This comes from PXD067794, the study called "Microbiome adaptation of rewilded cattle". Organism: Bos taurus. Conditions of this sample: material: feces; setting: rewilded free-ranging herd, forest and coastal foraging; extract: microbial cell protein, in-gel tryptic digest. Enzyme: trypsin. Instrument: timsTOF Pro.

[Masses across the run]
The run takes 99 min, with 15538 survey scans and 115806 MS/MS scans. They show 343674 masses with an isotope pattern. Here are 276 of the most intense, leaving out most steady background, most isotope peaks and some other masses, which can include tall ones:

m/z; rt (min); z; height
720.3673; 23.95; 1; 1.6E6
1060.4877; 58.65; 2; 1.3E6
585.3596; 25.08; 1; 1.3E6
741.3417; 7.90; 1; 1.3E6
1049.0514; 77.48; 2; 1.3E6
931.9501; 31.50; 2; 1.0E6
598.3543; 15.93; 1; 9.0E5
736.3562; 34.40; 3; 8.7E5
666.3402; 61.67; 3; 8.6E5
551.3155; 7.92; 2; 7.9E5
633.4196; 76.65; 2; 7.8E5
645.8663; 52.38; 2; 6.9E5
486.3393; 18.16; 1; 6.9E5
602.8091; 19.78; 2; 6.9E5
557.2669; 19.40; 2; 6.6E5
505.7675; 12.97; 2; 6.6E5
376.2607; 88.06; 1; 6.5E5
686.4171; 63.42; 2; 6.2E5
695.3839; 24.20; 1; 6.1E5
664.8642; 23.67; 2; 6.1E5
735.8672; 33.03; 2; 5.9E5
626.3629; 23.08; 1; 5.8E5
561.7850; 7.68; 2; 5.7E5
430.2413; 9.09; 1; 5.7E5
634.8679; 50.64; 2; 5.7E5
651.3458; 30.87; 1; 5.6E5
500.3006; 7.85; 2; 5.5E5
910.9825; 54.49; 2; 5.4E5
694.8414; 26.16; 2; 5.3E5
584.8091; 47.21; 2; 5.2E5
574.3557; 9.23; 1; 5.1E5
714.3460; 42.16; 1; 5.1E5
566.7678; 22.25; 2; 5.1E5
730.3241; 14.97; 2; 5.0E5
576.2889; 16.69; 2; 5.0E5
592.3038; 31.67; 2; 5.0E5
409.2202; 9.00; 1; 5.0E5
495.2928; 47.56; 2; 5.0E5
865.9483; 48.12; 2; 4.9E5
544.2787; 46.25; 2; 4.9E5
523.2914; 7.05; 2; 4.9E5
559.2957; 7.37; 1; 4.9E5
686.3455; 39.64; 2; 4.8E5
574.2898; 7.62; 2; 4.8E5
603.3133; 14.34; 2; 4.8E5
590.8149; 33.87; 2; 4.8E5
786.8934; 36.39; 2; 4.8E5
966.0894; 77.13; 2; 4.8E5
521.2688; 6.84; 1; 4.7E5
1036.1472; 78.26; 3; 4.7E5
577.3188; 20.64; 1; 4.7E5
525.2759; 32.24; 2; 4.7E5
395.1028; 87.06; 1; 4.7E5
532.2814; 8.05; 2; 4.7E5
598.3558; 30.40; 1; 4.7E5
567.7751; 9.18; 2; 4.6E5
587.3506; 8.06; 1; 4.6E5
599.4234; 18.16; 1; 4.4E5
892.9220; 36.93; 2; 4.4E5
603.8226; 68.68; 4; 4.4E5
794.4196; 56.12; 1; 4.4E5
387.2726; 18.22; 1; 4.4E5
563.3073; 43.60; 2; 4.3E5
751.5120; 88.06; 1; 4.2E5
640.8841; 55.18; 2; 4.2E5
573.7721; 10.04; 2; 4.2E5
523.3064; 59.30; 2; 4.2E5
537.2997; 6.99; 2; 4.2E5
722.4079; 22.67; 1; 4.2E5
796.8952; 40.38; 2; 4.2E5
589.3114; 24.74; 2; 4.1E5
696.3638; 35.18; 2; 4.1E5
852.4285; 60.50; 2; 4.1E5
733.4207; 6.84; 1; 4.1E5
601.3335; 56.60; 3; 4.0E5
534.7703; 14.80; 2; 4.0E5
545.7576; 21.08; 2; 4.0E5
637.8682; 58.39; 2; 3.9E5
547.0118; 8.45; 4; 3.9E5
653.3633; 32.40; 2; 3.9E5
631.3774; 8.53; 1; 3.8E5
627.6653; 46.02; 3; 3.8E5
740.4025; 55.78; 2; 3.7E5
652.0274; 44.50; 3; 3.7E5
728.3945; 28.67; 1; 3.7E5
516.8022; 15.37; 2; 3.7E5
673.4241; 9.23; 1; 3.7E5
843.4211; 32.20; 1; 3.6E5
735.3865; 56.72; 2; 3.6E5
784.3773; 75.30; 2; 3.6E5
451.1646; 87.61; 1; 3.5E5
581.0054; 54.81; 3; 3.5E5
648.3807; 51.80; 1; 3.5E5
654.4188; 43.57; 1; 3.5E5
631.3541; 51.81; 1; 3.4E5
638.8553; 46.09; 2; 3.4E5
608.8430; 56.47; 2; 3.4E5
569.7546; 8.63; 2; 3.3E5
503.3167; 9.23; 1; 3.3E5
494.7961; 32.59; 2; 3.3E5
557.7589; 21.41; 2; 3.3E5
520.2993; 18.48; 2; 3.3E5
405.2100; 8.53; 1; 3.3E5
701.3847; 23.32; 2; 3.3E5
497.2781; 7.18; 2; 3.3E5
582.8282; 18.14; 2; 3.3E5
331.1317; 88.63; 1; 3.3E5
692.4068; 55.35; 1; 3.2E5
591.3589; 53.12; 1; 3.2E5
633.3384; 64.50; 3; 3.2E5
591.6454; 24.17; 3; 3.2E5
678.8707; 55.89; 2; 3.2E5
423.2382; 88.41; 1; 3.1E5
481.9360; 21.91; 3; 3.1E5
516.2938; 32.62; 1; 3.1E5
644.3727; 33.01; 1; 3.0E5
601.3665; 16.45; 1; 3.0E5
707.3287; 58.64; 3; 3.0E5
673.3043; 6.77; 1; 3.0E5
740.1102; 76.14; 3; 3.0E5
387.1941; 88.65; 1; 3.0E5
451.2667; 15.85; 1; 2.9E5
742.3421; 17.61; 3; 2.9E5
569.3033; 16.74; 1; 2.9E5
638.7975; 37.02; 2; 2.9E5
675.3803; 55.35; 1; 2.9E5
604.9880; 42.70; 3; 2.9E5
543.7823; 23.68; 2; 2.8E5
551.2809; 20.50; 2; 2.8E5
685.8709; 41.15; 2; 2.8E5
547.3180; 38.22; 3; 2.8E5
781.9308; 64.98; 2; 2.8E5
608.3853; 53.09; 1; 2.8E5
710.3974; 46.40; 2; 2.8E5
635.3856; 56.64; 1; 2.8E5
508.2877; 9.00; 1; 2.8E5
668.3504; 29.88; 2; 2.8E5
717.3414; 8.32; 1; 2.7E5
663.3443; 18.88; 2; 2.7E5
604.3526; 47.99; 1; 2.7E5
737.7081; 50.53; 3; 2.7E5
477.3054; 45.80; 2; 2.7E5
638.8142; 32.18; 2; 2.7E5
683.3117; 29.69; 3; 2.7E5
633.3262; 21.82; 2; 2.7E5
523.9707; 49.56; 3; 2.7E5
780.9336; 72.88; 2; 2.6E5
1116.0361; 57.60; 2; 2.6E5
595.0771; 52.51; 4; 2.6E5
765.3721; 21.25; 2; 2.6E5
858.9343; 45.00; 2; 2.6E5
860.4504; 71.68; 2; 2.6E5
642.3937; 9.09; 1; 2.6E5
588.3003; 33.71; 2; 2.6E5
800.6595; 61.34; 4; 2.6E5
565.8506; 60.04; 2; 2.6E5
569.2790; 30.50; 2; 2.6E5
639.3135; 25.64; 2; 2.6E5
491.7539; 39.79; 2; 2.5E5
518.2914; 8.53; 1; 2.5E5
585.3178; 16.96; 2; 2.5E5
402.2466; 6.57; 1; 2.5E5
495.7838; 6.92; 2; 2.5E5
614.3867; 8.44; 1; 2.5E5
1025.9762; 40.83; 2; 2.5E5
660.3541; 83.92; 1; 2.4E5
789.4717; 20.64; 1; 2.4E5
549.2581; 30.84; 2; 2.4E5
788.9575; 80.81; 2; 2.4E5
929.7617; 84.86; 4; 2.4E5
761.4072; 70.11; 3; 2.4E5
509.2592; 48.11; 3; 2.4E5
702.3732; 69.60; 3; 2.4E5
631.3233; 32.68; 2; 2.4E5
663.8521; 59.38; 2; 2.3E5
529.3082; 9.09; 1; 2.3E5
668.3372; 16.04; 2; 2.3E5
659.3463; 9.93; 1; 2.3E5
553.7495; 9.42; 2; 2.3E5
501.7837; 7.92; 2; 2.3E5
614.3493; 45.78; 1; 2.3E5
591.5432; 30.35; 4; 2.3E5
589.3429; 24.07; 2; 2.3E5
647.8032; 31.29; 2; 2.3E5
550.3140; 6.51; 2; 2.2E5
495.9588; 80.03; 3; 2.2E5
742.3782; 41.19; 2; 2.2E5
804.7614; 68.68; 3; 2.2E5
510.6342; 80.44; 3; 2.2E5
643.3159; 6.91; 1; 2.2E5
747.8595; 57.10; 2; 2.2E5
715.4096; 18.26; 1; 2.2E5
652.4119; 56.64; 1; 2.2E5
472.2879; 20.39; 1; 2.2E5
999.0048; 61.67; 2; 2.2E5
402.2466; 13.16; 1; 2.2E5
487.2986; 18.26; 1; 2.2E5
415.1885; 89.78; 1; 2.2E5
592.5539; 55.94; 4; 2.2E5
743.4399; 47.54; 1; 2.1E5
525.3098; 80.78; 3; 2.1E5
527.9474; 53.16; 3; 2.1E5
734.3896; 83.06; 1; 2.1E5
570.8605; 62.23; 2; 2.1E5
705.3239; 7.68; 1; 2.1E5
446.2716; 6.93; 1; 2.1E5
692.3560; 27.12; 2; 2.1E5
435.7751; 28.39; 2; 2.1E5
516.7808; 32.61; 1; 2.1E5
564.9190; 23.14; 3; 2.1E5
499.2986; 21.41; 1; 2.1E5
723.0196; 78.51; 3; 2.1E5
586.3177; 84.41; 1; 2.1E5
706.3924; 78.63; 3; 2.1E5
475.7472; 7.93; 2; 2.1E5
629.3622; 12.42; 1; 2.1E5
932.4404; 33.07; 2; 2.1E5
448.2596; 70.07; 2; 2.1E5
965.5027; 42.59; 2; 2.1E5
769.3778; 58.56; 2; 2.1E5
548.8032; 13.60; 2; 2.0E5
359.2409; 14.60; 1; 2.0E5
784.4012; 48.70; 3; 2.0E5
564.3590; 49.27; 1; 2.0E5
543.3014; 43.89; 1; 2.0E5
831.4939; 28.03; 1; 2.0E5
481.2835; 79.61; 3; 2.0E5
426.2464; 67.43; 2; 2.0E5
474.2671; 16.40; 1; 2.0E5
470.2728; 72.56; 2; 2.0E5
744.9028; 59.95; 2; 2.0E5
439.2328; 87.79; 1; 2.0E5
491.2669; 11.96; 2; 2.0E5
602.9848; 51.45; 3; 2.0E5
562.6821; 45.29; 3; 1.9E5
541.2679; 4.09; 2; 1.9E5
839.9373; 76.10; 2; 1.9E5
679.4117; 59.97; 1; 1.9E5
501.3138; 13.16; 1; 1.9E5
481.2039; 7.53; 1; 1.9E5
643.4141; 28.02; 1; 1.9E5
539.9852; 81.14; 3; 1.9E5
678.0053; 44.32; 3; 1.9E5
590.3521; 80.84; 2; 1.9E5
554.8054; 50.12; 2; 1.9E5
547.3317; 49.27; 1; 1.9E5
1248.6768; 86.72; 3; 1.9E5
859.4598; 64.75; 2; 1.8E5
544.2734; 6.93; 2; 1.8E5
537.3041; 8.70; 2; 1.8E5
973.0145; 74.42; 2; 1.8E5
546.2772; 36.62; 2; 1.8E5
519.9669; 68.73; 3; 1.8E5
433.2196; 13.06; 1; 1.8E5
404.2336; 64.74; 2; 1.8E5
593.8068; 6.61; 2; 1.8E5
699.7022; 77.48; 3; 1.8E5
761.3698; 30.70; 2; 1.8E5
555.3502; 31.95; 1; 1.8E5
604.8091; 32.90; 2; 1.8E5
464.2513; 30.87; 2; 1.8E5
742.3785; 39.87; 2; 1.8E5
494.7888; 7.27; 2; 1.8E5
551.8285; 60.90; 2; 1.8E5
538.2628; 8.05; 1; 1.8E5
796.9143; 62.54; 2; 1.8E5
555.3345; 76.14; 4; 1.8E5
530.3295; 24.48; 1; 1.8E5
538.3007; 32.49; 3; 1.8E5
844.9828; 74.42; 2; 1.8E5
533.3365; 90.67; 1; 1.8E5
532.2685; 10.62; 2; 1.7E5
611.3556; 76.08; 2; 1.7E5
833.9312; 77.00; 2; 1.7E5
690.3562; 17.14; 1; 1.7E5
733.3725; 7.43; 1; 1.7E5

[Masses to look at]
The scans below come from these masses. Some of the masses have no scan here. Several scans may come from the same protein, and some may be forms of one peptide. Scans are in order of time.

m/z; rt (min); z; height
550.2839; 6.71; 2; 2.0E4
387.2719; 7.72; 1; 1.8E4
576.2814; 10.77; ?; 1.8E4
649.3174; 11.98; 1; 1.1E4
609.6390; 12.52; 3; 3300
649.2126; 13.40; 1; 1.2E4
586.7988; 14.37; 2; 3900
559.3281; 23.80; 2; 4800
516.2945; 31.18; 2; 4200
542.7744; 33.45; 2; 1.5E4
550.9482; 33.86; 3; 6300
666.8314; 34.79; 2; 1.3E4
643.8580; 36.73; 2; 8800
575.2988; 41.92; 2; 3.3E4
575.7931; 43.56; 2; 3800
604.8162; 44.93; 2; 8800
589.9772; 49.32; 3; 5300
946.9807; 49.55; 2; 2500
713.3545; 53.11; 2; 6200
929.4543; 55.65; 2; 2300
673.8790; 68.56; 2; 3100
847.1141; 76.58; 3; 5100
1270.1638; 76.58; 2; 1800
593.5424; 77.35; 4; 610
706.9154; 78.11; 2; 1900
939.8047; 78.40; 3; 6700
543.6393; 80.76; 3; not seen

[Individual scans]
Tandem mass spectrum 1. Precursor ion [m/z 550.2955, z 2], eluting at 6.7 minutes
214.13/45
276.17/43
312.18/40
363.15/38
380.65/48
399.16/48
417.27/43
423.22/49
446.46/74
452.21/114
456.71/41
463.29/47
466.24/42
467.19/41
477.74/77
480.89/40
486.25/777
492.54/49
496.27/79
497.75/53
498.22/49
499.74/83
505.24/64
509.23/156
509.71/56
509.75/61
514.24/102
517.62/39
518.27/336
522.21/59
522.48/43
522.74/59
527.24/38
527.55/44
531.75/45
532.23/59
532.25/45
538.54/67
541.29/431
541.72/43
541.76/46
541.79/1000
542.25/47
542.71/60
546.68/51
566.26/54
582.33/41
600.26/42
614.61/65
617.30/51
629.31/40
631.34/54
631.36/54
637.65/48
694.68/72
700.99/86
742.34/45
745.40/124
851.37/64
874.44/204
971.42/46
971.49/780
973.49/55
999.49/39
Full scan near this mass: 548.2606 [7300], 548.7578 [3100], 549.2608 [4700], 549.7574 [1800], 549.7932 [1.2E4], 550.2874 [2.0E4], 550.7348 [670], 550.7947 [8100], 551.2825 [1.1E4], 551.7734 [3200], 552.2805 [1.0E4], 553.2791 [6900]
Rank 1: KPENLGANTR 99%
Peak identities: y(2) +TR at 276.17, y(5) +GAN at 518.27, y(6) +L at 631.36, y(7) +N at 745.40, y(8) +E at 874.44, y(9) +P at 971.49, y(9)++ at 486.25, b(5) at 582.33, y(9)-NH3++ at 477.74, b(4)-NH3 at 452.21, precursor-H2O++ at 541.29, precursor-NH3++ at 541.79

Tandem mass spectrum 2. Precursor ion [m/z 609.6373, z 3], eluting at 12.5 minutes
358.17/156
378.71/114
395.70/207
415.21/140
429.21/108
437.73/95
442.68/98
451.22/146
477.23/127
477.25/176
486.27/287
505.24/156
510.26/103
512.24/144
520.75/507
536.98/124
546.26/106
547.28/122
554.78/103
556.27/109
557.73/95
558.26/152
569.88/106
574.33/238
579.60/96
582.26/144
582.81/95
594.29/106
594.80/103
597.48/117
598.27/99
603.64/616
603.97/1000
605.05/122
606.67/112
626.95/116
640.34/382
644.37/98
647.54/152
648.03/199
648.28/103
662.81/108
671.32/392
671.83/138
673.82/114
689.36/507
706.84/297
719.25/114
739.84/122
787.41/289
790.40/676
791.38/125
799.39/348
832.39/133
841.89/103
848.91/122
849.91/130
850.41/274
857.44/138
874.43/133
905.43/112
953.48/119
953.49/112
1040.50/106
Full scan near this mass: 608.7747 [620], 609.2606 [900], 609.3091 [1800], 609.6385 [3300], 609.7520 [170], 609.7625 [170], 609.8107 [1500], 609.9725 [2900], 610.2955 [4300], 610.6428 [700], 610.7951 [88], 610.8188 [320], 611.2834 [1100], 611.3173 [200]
Rank 1: KTGQAPGFSYTDANKNK 99%
Peak identities: y(5) at 574.33, y(6) +D at 689.36, y(7) +T at 790.40, y(7)++ at 395.70, y(8) +Y at 953.48, y(8)++ at 477.23, y(9) +S at 1040.50, y(9)++ at 520.75, y(10)++ +F at 594.29, y(12)++ +PG at 671.32, y(13)++ +A at 706.84, y(15)++ +GQ at 799.39, y(16)++ +T at 849.91, b(5) at 486.27, b(7) +PG at 640.34, b(8) +F at 787.41, b(9) +S at 874.43, b(9)++ at 437.73, b(13)++ at 662.81, y(9)-NH3++ at 512.24, b(9)-NH3++ at 429.21, b(10)-H2O++ at 510.26, b(16)-NH3++ at 832.39, precursor-H2O+++ at 603.64, precursor-NH3+++ at 603.97, internal TGQA at 358.17

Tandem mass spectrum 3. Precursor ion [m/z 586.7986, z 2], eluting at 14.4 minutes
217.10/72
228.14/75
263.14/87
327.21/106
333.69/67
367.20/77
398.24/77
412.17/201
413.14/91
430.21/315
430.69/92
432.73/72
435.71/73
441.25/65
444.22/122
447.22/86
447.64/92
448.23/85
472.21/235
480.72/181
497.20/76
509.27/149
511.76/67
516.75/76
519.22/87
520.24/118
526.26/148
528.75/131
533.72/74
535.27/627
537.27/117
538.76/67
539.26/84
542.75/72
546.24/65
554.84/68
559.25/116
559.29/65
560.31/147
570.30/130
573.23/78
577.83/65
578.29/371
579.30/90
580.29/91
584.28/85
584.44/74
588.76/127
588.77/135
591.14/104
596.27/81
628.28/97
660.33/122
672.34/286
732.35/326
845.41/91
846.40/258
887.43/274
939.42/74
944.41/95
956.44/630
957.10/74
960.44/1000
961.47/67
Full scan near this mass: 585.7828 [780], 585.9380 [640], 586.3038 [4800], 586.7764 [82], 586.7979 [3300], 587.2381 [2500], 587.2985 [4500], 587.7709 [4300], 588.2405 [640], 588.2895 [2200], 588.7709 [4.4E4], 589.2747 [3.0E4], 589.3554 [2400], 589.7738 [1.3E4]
Rank 1: no reliable match

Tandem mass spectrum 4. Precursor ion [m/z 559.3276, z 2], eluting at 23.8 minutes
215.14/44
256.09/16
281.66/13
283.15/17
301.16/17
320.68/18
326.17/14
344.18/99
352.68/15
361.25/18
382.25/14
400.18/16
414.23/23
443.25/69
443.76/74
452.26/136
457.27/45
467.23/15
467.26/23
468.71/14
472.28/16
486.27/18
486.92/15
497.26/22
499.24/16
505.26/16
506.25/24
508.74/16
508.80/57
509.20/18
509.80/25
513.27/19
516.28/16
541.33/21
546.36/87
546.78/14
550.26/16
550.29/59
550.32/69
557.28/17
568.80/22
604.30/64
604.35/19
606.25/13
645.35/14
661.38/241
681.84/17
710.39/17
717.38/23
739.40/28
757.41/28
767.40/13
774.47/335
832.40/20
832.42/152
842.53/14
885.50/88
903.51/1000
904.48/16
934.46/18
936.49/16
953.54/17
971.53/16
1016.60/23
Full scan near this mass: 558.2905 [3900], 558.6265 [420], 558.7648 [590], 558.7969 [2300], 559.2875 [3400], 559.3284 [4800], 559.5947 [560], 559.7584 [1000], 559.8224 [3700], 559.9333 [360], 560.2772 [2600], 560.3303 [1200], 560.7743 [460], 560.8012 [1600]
Rank 1: TIELDGKTIK 99%
Peak identities: y(3) +TIK at 361.25, y(5) +GK at 546.36, y(6) +D at 661.38, y(7) +L at 774.47, y(8) +E at 903.51, y(8)++ at 452.26, y(9) +I at 1016.60, y(9)++ at 508.80, b(2) +TI at 215.14, b(3) +E at 344.18, b(4) +L at 457.27, b(7) +DGK at 757.41, b(9) +TI at 971.53, b(9)++ at 486.27, y(8)-H2O at 885.50, y(8)-H2O++ at 443.25, b(3)-H2O at 326.17, b(7)-H2O at 739.40, b(9)-H2O at 953.54, precursor-H2O++ at 550.32, internal LDGK at 414.23

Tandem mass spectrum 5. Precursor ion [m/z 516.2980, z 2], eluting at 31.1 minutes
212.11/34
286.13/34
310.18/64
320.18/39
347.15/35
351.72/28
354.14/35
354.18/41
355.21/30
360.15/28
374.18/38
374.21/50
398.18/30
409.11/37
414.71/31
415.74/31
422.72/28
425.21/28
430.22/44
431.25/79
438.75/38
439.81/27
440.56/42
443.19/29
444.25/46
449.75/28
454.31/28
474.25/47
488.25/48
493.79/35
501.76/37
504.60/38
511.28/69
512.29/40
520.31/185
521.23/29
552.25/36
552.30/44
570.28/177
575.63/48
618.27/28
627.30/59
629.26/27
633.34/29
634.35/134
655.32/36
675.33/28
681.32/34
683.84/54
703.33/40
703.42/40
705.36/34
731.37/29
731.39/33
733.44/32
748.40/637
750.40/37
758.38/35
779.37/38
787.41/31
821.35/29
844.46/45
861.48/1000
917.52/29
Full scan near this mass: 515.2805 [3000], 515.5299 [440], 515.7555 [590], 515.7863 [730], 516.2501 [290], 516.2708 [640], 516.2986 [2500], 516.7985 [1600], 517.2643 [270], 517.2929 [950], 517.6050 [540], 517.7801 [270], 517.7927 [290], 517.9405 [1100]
Rank 1: AVINNPIYK 99%
Peak identities: y(2) +YK at 310.18, y(4) +PI at 520.31, y(5) +N at 634.35, y(6) +N at 748.40, y(7) +I at 861.48, y(7)++ at 431.25, y(6)-NH3 at 731.37, y(7)-NH3 at 844.46, internal PIY at 374.21, internal NPIY at 488.25

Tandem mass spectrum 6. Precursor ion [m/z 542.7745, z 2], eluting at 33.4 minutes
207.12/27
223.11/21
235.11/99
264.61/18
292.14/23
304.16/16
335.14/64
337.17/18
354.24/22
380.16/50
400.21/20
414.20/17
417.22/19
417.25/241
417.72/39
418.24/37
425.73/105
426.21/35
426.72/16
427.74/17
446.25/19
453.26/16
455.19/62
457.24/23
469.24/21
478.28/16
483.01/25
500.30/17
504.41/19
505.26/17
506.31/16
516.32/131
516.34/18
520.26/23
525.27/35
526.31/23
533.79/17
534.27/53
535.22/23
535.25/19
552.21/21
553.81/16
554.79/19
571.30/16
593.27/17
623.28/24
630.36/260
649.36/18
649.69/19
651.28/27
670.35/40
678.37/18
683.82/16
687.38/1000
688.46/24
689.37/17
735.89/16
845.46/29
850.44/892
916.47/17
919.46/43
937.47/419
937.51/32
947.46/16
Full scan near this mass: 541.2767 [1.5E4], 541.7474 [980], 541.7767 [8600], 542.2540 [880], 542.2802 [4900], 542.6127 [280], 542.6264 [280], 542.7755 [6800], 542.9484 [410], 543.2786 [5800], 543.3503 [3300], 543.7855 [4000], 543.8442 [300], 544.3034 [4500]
Rank 1: FSYGNVIER 99%
Peak identities: y(2) +ER at 304.16, y(3) +I at 417.25, y(4) +V at 516.32, y(5) +N at 630.36, y(6) +G at 687.38, y(7) +Y at 850.44, y(7)++ at 425.73, y(8) +S at 937.47, y(8)++ at 469.24, b(2) +FS at 235.11, b(4) +YG at 455.19, y(3)-NH3 at 400.21, y(6)-NH3 at 670.35, y(7)-NH3++ at 417.22, y(8)-H2O at 919.46, b(3)-H2O at 380.16, b(5)-NH3 at 552.21, b(6)-NH3 at 651.28, precursor-NH3++ at 534.27, internal YGN at 335.14

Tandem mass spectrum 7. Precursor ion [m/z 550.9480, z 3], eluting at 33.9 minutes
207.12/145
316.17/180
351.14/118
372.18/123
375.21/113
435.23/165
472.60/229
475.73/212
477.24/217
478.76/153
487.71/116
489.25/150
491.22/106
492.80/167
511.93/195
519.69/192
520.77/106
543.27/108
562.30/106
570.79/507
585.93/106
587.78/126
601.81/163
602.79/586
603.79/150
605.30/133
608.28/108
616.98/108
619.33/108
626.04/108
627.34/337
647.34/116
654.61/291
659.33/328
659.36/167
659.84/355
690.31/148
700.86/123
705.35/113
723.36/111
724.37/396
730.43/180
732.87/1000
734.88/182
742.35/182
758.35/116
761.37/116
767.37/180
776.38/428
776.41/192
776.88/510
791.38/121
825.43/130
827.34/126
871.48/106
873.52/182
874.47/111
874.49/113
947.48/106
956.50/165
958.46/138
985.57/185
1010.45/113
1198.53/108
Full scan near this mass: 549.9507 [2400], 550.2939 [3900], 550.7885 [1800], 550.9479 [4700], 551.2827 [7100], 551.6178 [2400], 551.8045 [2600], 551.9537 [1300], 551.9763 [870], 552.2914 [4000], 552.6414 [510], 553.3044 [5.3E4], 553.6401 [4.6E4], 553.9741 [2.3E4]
Rank 1: VSFLTM[+15.9949]TLHQGGSTR 99%
Peak identities: y(5) at 477.24, y(6) +Q at 605.30, y(7) +H at 742.35, y(9) +TL at 956.50, y(11)++ +TM[+15.9949] at 602.79, y(12)++ +L at 659.33, y(13)++ +F at 732.87, y(14)++ +S at 776.38, y(10)-H2O++ at 543.27, y(11)-CH4SO++ at 570.79, y(14)-H2O++ at 767.37, b(3)-H2O at 316.17, y(14)++ isotope at 776.88

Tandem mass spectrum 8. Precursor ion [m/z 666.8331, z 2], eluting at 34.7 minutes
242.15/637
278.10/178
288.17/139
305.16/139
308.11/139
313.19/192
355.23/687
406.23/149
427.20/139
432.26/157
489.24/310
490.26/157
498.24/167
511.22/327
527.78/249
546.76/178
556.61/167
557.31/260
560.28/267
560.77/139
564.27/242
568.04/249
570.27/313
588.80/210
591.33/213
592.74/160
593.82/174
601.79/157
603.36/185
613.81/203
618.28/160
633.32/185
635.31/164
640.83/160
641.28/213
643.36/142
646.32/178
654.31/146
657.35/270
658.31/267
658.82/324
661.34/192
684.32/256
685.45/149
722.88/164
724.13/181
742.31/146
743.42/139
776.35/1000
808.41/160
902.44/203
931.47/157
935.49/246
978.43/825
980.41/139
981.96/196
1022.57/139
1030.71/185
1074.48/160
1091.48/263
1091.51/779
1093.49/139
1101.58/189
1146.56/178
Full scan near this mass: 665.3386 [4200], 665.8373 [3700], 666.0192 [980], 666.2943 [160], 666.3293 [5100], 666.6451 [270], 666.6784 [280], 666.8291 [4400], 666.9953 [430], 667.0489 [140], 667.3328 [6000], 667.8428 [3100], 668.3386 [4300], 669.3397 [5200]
Rank 1: LQIW[+15.9949]DTAGQER 80%
Peak identities: y(4) at 489.24, y(5) +A at 560.28, y(7) +DT at 776.35, y(8) +W[+15.9949] at 978.43, y(9) +I at 1091.51, b(2) +LQ at 242.15, b(3) +I at 355.23, b(4) +W[+15.9949] at 557.31, y(9)-NH3 at 1074.48, precursor-NH3++ at 658.31, precursor-NH3++ isotope at 658.82

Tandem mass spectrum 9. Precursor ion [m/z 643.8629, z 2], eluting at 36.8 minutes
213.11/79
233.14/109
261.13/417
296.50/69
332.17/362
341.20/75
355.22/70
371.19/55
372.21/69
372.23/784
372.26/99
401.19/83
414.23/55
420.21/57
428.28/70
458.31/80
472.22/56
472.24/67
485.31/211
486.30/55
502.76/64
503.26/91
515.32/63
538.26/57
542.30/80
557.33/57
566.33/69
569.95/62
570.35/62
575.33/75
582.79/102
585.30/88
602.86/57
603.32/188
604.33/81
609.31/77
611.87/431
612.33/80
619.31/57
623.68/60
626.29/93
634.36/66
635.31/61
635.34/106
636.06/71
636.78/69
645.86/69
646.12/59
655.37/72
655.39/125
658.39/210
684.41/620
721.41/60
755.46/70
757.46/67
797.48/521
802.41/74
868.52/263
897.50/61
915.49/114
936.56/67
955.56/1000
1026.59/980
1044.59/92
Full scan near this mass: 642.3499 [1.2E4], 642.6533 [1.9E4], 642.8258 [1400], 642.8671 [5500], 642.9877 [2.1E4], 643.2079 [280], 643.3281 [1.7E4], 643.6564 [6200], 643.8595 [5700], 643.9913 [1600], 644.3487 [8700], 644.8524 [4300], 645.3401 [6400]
Rank 1: M[+15.9949]IASALAQIPQK 99%
Peak identities: y(3) +PQK at 372.23, y(4) +I at 485.31, y(6) +AQ at 684.41, y(7) +L at 797.48, y(8) +A at 868.52, y(9) +S at 955.56, y(10) +A at 1026.59, y(11)++ +I at 570.35, b(2) +M[+15.9949]I at 261.13, b(3) +A at 332.17, b(6) +SAL at 603.32, b(8) +AQ at 802.41, b(9) +I at 915.49, b(4)-H2O at 401.19, b(5)-H2O at 472.22, b(6)-H2O at 585.30, b(9)-H2O at 897.50, a(2) at 233.14, precursor-CH4SO++ at 611.87, precursor-NH3++ at 635.34

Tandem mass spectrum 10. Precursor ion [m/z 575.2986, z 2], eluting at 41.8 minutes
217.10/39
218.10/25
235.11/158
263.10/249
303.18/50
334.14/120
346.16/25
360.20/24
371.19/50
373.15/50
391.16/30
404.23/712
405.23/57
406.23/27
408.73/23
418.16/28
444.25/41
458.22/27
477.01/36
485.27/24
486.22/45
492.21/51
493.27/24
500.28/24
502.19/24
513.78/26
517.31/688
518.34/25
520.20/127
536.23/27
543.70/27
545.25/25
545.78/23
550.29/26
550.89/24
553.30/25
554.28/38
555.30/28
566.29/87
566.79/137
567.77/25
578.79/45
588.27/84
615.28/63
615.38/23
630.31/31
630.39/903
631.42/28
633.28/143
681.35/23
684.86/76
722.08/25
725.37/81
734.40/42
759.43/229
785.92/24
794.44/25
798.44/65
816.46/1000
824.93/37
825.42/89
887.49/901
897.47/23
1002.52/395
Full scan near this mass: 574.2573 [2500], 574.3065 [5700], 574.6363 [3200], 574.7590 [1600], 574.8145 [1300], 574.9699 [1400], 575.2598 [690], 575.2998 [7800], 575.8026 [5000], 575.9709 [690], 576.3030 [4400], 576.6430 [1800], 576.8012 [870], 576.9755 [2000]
Rank 1: FDAGELITQR 99%
Peak identities: y(2) +QR at 303.18, y(3) +T at 404.23, y(4) +I at 517.31, y(5) +L at 630.39, y(6) +E at 759.43, y(7) +G at 816.46, y(7)++ at 408.73, y(8) +A at 887.49, y(8)++ at 444.25, y(9) +D at 1002.52, b(2) +FD at 263.10, b(3) +A at 334.14, b(4) +G at 391.16, b(5) +E at 520.20, b(6) +L at 633.28, y(4)-NH3 at 500.28, y(7)-H2O at 798.44, b(4)-H2O at 373.15, b(5)-H2O at 502.19, b(6)-H2O at 615.28, a(2) at 235.11, a(5) at 492.21, precursor-H2O++ at 566.29, precursor-NH3++ at 566.79, internal AGEL at 371.19

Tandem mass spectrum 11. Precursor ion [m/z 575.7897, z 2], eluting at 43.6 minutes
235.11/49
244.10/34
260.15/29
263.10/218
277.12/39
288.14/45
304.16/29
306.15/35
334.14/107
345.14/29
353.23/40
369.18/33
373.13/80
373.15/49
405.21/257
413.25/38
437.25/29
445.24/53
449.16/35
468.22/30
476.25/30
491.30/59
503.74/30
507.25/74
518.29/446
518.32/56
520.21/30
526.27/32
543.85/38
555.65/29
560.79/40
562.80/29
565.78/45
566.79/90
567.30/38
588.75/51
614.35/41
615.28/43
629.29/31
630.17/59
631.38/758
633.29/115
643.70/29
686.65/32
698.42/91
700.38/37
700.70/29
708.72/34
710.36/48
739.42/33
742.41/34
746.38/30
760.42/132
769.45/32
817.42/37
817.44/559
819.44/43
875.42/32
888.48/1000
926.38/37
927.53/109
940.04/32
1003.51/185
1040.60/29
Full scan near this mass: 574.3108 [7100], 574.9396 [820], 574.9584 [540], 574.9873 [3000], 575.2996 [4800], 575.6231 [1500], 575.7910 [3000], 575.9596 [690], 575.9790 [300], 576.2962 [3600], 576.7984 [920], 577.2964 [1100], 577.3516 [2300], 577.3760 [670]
Relative to scan 10, the neutral mass is about 0.98 Da heavier. The peaks in common include that scan's b(2), b(3), b(5) and b(6). Shifted by that mass: scan 10's y(2) to 304.16, y(3) to 405.21, y(4) to 518.29, y(5) to 631.38, y(6) to 760.42.
Rank 1: FDAGELITQ[+0.9840]R 99%
Peak identities: y(2) +Q[+0.9840]R at 304.16, y(3) +T at 405.21, y(4) +I at 518.29, y(5) +L at 631.38, y(6) +E at 760.42, y(7) +G at 817.44, y(8) +A at 888.48, y(9) +D at 1003.51, b(2) +FD at 263.10, b(3) +A at 334.14, b(5) +GE at 520.21, b(6) +L at 633.29, b(7) +I at 746.38, y(5)-NH3 at 614.35, y(6)-H2O at 742.41, b(4)-H2O at 373.15, b(6)-H2O at 615.28, a(2) at 235.11, a(3) at 306.15, precursor-H2O++ at 566.79, internal DAG at 244.10, internal DAGE at 373.13

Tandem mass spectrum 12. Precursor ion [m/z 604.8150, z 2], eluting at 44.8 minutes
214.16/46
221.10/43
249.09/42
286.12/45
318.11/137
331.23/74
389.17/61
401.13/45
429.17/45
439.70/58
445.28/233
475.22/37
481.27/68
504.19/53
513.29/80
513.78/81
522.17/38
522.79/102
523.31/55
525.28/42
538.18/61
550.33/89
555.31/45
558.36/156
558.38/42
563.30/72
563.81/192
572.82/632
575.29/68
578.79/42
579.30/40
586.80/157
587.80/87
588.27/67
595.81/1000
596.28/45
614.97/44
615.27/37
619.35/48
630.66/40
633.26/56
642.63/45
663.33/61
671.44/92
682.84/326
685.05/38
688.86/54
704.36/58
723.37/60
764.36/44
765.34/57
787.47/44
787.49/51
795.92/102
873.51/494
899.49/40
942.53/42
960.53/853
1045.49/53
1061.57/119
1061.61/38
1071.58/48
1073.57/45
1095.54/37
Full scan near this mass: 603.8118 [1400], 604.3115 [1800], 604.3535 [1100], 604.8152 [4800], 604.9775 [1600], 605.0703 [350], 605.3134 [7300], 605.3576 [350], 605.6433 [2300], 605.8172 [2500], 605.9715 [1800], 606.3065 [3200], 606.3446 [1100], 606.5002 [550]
Rank 1: M[+15.9949]TSSDLLNALK 99%
Peak identities: y(3) +ALK at 331.23, y(4) +N at 445.28, y(5) +L at 558.36, y(6) +L at 671.44, y(8) +SD at 873.51, y(9) +S at 960.53, y(10) +T at 1061.57, b(2) +M[+15.9949]T at 249.09, b(5) +SSD at 538.18, b(7) +LL at 764.36, y(9)-H2O at 942.53, y(10)-NH3++ at 522.79, b(3)-H2O at 318.11, b(6)-H2O at 633.26, b(10)-NH3 at 1045.49, a(2) at 221.10, precursor-CH4SO++ at 572.82, precursor-H2O++ at 595.81

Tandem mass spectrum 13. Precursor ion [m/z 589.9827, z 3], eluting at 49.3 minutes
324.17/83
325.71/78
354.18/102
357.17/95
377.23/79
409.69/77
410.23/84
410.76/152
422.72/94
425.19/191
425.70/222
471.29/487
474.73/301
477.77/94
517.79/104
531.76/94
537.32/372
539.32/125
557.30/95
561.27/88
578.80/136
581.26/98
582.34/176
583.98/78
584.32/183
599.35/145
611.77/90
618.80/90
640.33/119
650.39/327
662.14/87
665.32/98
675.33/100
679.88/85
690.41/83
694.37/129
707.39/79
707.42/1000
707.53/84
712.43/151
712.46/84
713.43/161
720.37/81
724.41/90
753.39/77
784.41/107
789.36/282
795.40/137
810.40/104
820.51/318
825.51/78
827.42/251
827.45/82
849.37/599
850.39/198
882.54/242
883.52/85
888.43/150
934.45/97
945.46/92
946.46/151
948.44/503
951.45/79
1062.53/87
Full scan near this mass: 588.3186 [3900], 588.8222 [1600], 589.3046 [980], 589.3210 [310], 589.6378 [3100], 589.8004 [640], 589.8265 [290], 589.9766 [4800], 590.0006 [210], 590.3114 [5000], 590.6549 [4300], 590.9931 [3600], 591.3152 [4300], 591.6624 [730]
Rank 1: YGREDLDVLGLSFRK 90%
Peak identities: y(4) at 537.32, y(5) +L at 650.39, y(6) +G at 707.42, y(7) +L at 820.51, y(7)++ at 410.76, b(7) at 849.37, b(7)++ at 425.19, b(8) +V at 948.44, b(8)++ at 474.73, precursor-H2O+++ at 583.98, precursor-NH3+++ at 584.32
Apparently also in the isolation window: VHQYFNVGLIQPGAVK (3+), giving y(5) at 471.29, y(6) at 599.35, b(5) at 675.33, b(8) at 945.46

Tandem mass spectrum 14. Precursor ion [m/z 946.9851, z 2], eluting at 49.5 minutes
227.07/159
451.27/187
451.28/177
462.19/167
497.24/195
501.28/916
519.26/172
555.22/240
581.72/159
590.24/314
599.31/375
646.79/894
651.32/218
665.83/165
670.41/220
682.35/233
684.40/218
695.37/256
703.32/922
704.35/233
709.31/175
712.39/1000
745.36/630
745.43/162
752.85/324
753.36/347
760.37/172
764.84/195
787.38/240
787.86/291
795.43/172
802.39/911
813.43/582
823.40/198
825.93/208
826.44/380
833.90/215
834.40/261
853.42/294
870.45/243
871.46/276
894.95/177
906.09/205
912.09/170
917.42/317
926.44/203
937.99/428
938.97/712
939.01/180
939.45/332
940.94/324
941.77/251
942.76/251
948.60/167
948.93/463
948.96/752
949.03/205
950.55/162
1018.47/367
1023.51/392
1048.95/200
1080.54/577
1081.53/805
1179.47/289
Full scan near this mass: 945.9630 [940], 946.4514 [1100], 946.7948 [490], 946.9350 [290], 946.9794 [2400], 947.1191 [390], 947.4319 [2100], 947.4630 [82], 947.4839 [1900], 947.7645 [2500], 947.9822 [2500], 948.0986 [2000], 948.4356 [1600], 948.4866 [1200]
Rank 1: LLEDQLTGPSSTEAYIR 70%
Peak identities: y(3) +YIR at 451.27, y(9) at 1023.51, y(10) +G at 1080.54, y(15)++ at 833.90, b(5) at 599.31, b(6) +L at 712.39, b(7) +T at 813.43, b(8) +G at 870.45, y(14)-H2O++ at 760.37, b(6)-NH3 at 695.37, b(7)-H2O at 795.43, b(8)-NH3 at 853.42, a(6) at 684.40, precursor-H2O++ at 937.99, y(15)++ isotope at 834.40

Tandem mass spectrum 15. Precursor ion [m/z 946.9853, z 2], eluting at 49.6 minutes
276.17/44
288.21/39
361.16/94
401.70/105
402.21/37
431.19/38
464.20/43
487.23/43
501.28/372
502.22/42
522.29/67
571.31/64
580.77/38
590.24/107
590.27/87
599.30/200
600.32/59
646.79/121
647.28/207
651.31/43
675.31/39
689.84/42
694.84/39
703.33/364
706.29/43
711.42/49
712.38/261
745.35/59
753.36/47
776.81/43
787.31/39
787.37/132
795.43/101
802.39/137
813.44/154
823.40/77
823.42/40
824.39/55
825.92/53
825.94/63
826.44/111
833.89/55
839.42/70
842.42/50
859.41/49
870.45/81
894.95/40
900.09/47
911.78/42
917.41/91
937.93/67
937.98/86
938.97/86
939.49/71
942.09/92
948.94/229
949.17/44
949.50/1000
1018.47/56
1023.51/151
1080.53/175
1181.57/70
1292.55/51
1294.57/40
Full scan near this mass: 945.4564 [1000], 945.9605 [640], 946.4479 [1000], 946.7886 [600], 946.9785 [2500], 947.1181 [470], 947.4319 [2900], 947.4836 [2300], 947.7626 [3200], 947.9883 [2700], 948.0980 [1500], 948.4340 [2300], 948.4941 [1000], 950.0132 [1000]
Rank 1: LLEDQLTGPSSTEAYIR 90%
Peak identities: y(2) +IR at 288.21, y(7) at 839.42, y(9) +PS at 1023.51, y(10) +G at 1080.53, y(11) +T at 1181.57, y(15)++ at 833.89, b(5) at 599.30, b(6) +L at 712.38, b(7) +T at 813.44, b(8) +G at 870.45, b(7)-H2O at 795.43, b(9)-H2O at 949.50, a(5) at 571.31, precursor-H2O++ at 937.98, internal PSSTE at 502.22

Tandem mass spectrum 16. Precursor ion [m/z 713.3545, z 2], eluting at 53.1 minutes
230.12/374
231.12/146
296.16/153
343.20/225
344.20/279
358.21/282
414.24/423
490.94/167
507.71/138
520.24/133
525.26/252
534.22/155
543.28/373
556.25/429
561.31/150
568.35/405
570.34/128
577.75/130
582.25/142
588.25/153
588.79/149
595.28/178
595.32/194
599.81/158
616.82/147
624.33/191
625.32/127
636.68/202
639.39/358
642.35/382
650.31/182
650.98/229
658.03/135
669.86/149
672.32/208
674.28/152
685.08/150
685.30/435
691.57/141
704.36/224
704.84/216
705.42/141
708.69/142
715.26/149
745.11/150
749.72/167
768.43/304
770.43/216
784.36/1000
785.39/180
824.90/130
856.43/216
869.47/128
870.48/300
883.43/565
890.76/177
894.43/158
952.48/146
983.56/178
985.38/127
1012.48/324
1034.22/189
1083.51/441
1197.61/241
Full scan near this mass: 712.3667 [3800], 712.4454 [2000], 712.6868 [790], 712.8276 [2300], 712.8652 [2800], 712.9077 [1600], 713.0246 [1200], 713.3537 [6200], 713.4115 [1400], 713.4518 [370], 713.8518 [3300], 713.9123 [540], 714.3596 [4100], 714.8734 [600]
Rank 1: TQLAEVVESM[+15.9949]FR 99%
Peak identities: y(4) at 556.25, y(5) +E at 685.30, y(6) +V at 784.36, y(7) +V at 883.43, y(8) +E at 1012.48, y(9) +A at 1083.51, b(2) +TQ at 230.12, b(3) +L at 343.20, b(4) +A at 414.24, b(5) +E at 543.28, b(6) +V at 642.35, b(5)-H2O at 525.26, b(6)-H2O at 624.33, b(6)-NH3 at 625.32, precursor-H2O++ at 704.36, precursor-NH3++ at 704.84

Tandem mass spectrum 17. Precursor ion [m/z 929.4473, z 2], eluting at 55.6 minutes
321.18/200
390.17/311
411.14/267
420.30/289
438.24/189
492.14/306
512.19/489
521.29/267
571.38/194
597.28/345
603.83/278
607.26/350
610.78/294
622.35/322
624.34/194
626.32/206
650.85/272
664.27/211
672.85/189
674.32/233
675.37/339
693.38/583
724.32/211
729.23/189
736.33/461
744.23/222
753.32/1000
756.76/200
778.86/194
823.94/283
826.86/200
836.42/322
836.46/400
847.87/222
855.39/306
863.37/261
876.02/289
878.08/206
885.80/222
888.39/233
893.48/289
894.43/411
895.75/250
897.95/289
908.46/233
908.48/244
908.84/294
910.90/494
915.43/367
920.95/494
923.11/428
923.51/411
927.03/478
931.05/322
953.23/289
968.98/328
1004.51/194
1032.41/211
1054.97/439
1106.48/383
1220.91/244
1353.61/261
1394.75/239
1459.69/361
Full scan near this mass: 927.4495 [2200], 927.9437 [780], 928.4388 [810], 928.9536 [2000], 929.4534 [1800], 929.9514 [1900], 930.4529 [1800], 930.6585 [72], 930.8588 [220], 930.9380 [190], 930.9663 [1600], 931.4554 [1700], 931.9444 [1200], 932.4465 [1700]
Rank 1: N[+0.9840]ADVNNIYM[+15.9949]LATTVSSK 30% or NADVN[+0.9840]NIYM[+15.9949]LATTVSSK 20% or NADVNN[+0.9840]IYM[+15.9949]LATTVSSK 15%
Too few site-determining ions to place the modification firmly.
Peak identities for the leading candidate: y(3) +SSK at 321.18, y(5) +TV at 521.29, y(6) +T at 622.35, y(7) +A at 693.38, y(15)++ at 836.42, y(7)-H2O at 675.37, b(7)-H2O at 724.32

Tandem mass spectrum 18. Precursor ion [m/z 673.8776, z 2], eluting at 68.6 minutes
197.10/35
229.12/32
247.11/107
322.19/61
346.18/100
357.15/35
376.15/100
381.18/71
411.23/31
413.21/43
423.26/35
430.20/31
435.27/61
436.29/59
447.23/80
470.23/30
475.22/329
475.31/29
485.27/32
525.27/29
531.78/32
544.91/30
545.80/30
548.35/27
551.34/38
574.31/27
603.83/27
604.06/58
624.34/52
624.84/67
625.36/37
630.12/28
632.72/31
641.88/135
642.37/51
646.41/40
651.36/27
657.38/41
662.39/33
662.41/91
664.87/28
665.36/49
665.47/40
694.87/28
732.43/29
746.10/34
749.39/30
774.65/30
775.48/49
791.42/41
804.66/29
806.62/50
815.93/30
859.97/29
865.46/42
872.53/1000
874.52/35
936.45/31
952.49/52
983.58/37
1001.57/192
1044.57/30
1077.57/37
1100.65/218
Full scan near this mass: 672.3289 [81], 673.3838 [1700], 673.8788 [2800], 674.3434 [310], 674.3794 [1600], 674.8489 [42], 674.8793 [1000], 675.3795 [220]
Rank 1: VM[+15.9949]VQ[+0.9840]PINLIFR 99%
Peak identities: y(2) +FR at 322.19, y(3) +I at 435.27, y(4) +L at 548.35, y(5) +N at 662.39, y(6) +I at 775.48, y(7) +P at 872.53, y(8) +Q[+0.9840] at 1001.57, y(9) +V at 1100.65, y(10)++ +M[+15.9949] at 624.34, b(2) +VM[+15.9949] at 247.11, b(3) +V at 346.18, b(4) +Q[+0.9840] at 475.22, a(4) at 447.23, precursor-CH4SO++ at 641.88, precursor-H2O++ at 664.87, precursor-NH3++ at 665.36, internal M[+15.9949]VQ[+0.9840] at 376.15, y(10)++ isotope at 624.84

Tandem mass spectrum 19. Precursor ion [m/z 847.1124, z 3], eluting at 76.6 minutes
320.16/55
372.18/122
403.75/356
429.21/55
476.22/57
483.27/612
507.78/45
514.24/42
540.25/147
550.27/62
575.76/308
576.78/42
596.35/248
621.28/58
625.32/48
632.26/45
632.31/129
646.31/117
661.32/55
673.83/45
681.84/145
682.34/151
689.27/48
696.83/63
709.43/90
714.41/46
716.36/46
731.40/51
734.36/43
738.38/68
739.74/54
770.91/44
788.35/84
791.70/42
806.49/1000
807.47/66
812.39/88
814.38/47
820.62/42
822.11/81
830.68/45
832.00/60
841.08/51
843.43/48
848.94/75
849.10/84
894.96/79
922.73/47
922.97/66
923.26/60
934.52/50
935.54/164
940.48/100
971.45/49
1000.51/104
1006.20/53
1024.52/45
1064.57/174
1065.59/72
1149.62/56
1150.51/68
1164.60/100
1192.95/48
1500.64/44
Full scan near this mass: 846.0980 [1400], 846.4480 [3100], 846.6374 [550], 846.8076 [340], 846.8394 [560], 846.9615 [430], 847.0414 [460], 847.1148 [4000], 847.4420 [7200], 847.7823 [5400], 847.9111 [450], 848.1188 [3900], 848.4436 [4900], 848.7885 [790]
Rank 1: LVPANYADGVYQALEEPLLPNPR 90%
Peak identities: y(4) at 483.27, y(5) +L at 596.35, y(6) +L at 709.43, y(7) +P at 806.49, y(7)++ at 403.75, y(8) +E at 935.54, y(9) +E at 1064.57, b(10) at 1000.51, internal LEE at 372.18

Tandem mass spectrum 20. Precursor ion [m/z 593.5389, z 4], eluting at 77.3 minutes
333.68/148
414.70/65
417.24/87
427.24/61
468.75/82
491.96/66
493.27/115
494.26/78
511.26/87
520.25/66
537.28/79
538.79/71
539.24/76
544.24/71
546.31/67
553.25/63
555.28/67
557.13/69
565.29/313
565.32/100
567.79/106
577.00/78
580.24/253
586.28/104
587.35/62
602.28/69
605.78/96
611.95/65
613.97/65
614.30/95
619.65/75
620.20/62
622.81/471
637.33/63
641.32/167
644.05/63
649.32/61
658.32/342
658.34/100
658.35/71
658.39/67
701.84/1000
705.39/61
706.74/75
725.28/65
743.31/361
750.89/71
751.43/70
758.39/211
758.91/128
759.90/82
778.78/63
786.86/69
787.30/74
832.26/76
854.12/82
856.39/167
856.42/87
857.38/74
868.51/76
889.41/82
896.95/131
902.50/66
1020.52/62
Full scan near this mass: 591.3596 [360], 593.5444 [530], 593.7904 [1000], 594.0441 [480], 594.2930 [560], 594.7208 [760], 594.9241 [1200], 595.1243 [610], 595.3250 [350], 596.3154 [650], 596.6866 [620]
Rank 1: DGFLM[+15.9949]YLLSADGSAFDLAHRR 90%
Peak identities: y(8)++ at 493.27, y(10)++ +GS at 565.29, y(11)++ +D at 622.81, y(12)++ +A at 658.32, y(13)++ +S at 701.84, y(14)++ +L at 758.39, b(5) at 580.24, b(6) +Y at 743.31, b(7) +L at 856.39, y(11)-NH3++ at 614.30, y(12)-H2O++ at 649.32

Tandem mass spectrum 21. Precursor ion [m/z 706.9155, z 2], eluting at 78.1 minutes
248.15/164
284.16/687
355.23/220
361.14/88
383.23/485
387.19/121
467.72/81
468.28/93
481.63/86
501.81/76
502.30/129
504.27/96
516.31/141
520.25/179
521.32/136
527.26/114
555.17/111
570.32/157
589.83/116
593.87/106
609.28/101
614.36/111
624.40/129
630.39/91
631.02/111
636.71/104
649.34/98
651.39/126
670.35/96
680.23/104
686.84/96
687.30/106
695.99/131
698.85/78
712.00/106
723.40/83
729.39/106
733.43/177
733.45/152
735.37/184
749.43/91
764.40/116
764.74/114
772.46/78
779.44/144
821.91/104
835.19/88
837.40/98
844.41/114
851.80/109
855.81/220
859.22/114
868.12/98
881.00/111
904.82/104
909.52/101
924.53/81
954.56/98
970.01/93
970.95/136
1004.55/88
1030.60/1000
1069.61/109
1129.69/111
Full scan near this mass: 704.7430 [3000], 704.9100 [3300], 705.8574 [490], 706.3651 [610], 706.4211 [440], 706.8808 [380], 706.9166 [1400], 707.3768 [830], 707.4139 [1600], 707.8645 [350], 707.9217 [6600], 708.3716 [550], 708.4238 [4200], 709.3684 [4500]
Rank 1: SPVVPSLFQLLGR 90%
Peak identities: y(6) at 733.43, y(9) +PSL at 1030.60, y(10) +V at 1129.69, b(3) +SPV at 284.16, b(4) +V at 383.23, a(4) at 355.23, internal LFQL at 502.30

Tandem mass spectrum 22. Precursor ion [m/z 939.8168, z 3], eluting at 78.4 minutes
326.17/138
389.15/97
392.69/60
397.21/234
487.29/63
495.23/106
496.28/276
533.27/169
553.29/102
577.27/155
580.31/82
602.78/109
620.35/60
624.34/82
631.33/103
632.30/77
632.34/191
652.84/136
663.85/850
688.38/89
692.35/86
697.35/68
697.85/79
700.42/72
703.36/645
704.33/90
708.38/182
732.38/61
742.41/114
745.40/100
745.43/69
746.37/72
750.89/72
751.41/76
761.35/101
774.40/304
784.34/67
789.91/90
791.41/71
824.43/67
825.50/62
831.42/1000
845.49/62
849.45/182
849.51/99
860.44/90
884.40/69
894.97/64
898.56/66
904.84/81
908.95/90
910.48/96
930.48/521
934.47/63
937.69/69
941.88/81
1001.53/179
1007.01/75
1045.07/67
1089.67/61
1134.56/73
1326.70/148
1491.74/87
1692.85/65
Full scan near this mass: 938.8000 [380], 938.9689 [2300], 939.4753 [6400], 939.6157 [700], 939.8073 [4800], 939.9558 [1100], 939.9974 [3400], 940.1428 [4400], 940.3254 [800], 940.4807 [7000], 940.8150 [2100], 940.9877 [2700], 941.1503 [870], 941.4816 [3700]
Rank 1: FGSAVAVLDFNVDGVPDLAVGAPSVGSEK 90%
Peak identities: y(7) at 703.36, y(8) +A at 774.40, y(9) +G at 831.42, y(10) +V at 930.48, y(11) +A at 1001.53, y(14) +PDL at 1326.70, y(14)++ at 663.85, b(6) at 533.27, b(7) +V at 632.34, b(8) +L at 745.43, b(9) +D at 860.44, b(15) at 1491.74, y(23)-NH3++ at 1134.56, internal PDL at 326.17, internal PDLA at 397.21, internal PDLAV at 496.28, internal PDLAVG at 553.29

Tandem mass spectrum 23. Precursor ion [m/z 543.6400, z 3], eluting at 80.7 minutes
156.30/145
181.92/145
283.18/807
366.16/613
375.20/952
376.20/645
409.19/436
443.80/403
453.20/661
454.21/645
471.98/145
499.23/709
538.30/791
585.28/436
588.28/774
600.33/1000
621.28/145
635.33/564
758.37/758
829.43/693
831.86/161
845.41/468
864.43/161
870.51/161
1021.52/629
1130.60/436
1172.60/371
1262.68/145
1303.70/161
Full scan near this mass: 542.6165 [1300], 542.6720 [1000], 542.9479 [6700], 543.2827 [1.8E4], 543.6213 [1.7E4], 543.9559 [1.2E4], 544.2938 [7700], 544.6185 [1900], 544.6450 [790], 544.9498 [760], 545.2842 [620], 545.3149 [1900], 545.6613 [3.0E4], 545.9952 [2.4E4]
Rank 1: not identified

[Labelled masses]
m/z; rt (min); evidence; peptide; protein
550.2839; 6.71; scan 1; KPENLGANTR; UDP-glucuronosyltransferase (A6QPD5)
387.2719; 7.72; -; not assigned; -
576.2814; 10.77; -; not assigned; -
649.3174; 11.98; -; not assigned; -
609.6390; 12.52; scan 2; KTGQAPGFSYTDANKNK; CYCS
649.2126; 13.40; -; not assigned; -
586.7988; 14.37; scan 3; not assigned; -
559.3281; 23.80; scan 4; TIELDGKTIK; RAB1B
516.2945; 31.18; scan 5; AVINNPIYK; UDP-glucuronosyltransferase (A6QPD5)
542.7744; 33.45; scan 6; FSYGNVIER; UDP-glucuronosyltransferase (A6QPD5)
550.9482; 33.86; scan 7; VSFLTM[+15.9949]TLHQGGSTR; GPLD1
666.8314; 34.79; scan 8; LQIW[+15.9949]DTAGQER (uncertain); RAB1B (or a close relative), if the peptide is right
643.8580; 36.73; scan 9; M[+15.9949]IASALAQIPQK; UDP-glucuronosyltransferase (A6QPD5)
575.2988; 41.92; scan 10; FDAGELITQR; PHB1
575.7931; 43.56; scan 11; FDAGELITQ[+0.9840]R; PHB1
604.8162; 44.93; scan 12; M[+15.9949]TSSDLLNALK; UDP-glucuronosyltransferase (A6QPD5)
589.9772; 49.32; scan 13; YGREDLDVLGLSFRK; ARRB2
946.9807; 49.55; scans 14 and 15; LLEDQLTGPSSTEAYIR; PLCD1
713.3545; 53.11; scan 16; TQLAEVVESM[+15.9949]FR; DUOX2
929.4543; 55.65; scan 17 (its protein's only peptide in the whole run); N[+0.9840]ADVNNIYM[+15.9949]LATTVSSK (only a guess); PGM2L1, if the peptide is right (rests on one peptide)
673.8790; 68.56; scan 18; VM[+15.9949]VQ[+0.9840]PINLIFR; SNRPE
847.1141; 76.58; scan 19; LVPANYADGVYQALEEPLLPNPR; DUOX2
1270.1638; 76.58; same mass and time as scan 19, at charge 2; LVPANYADGVYQALEEPLLPNPR; DUOX2
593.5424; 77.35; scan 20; DGFLM[+15.9949]YLLSADGSAFDLAHRR; PLCD1
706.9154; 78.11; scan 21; SPVVPSLFQLLGR; HACD3
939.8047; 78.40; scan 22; FGSAVAVLDFNVDGVPDLAVGAPSVGSEK; GPLD1
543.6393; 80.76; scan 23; not assigned; -

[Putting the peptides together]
- Scans 1, 5, 6, 9 and 12: 5 peptides of UDP-glucuronosyltransferase (LOC781988, A6QPD5). These scans cover residues 174-182, 323-334, 343-352 and 420-439 of its 529 residues.
- Scans 7 and 22: 2 peptides of Phosphatidylinositol-glycan-specific phospholipase D (GPLD1, P80109). These scans cover residues 449-477 and 678-692 of its 839 residues.
- Scans 15 and 20: 2 peptides of 1-phosphatidylinositol 4,5-bisphosphate phosphodiesterase delta-1 (PLCD1, P10895). These scans cover residues 273-293 and 315-331 of its 756 residues. Scan 14 may belong here too.
- Scans 16 and 19: 2 peptides of NAD(P)H oxidase (H2O2-forming) (DUOX2, E1BMS3). These scans cover residues 60-82 and 898-909 of its 1545 residues.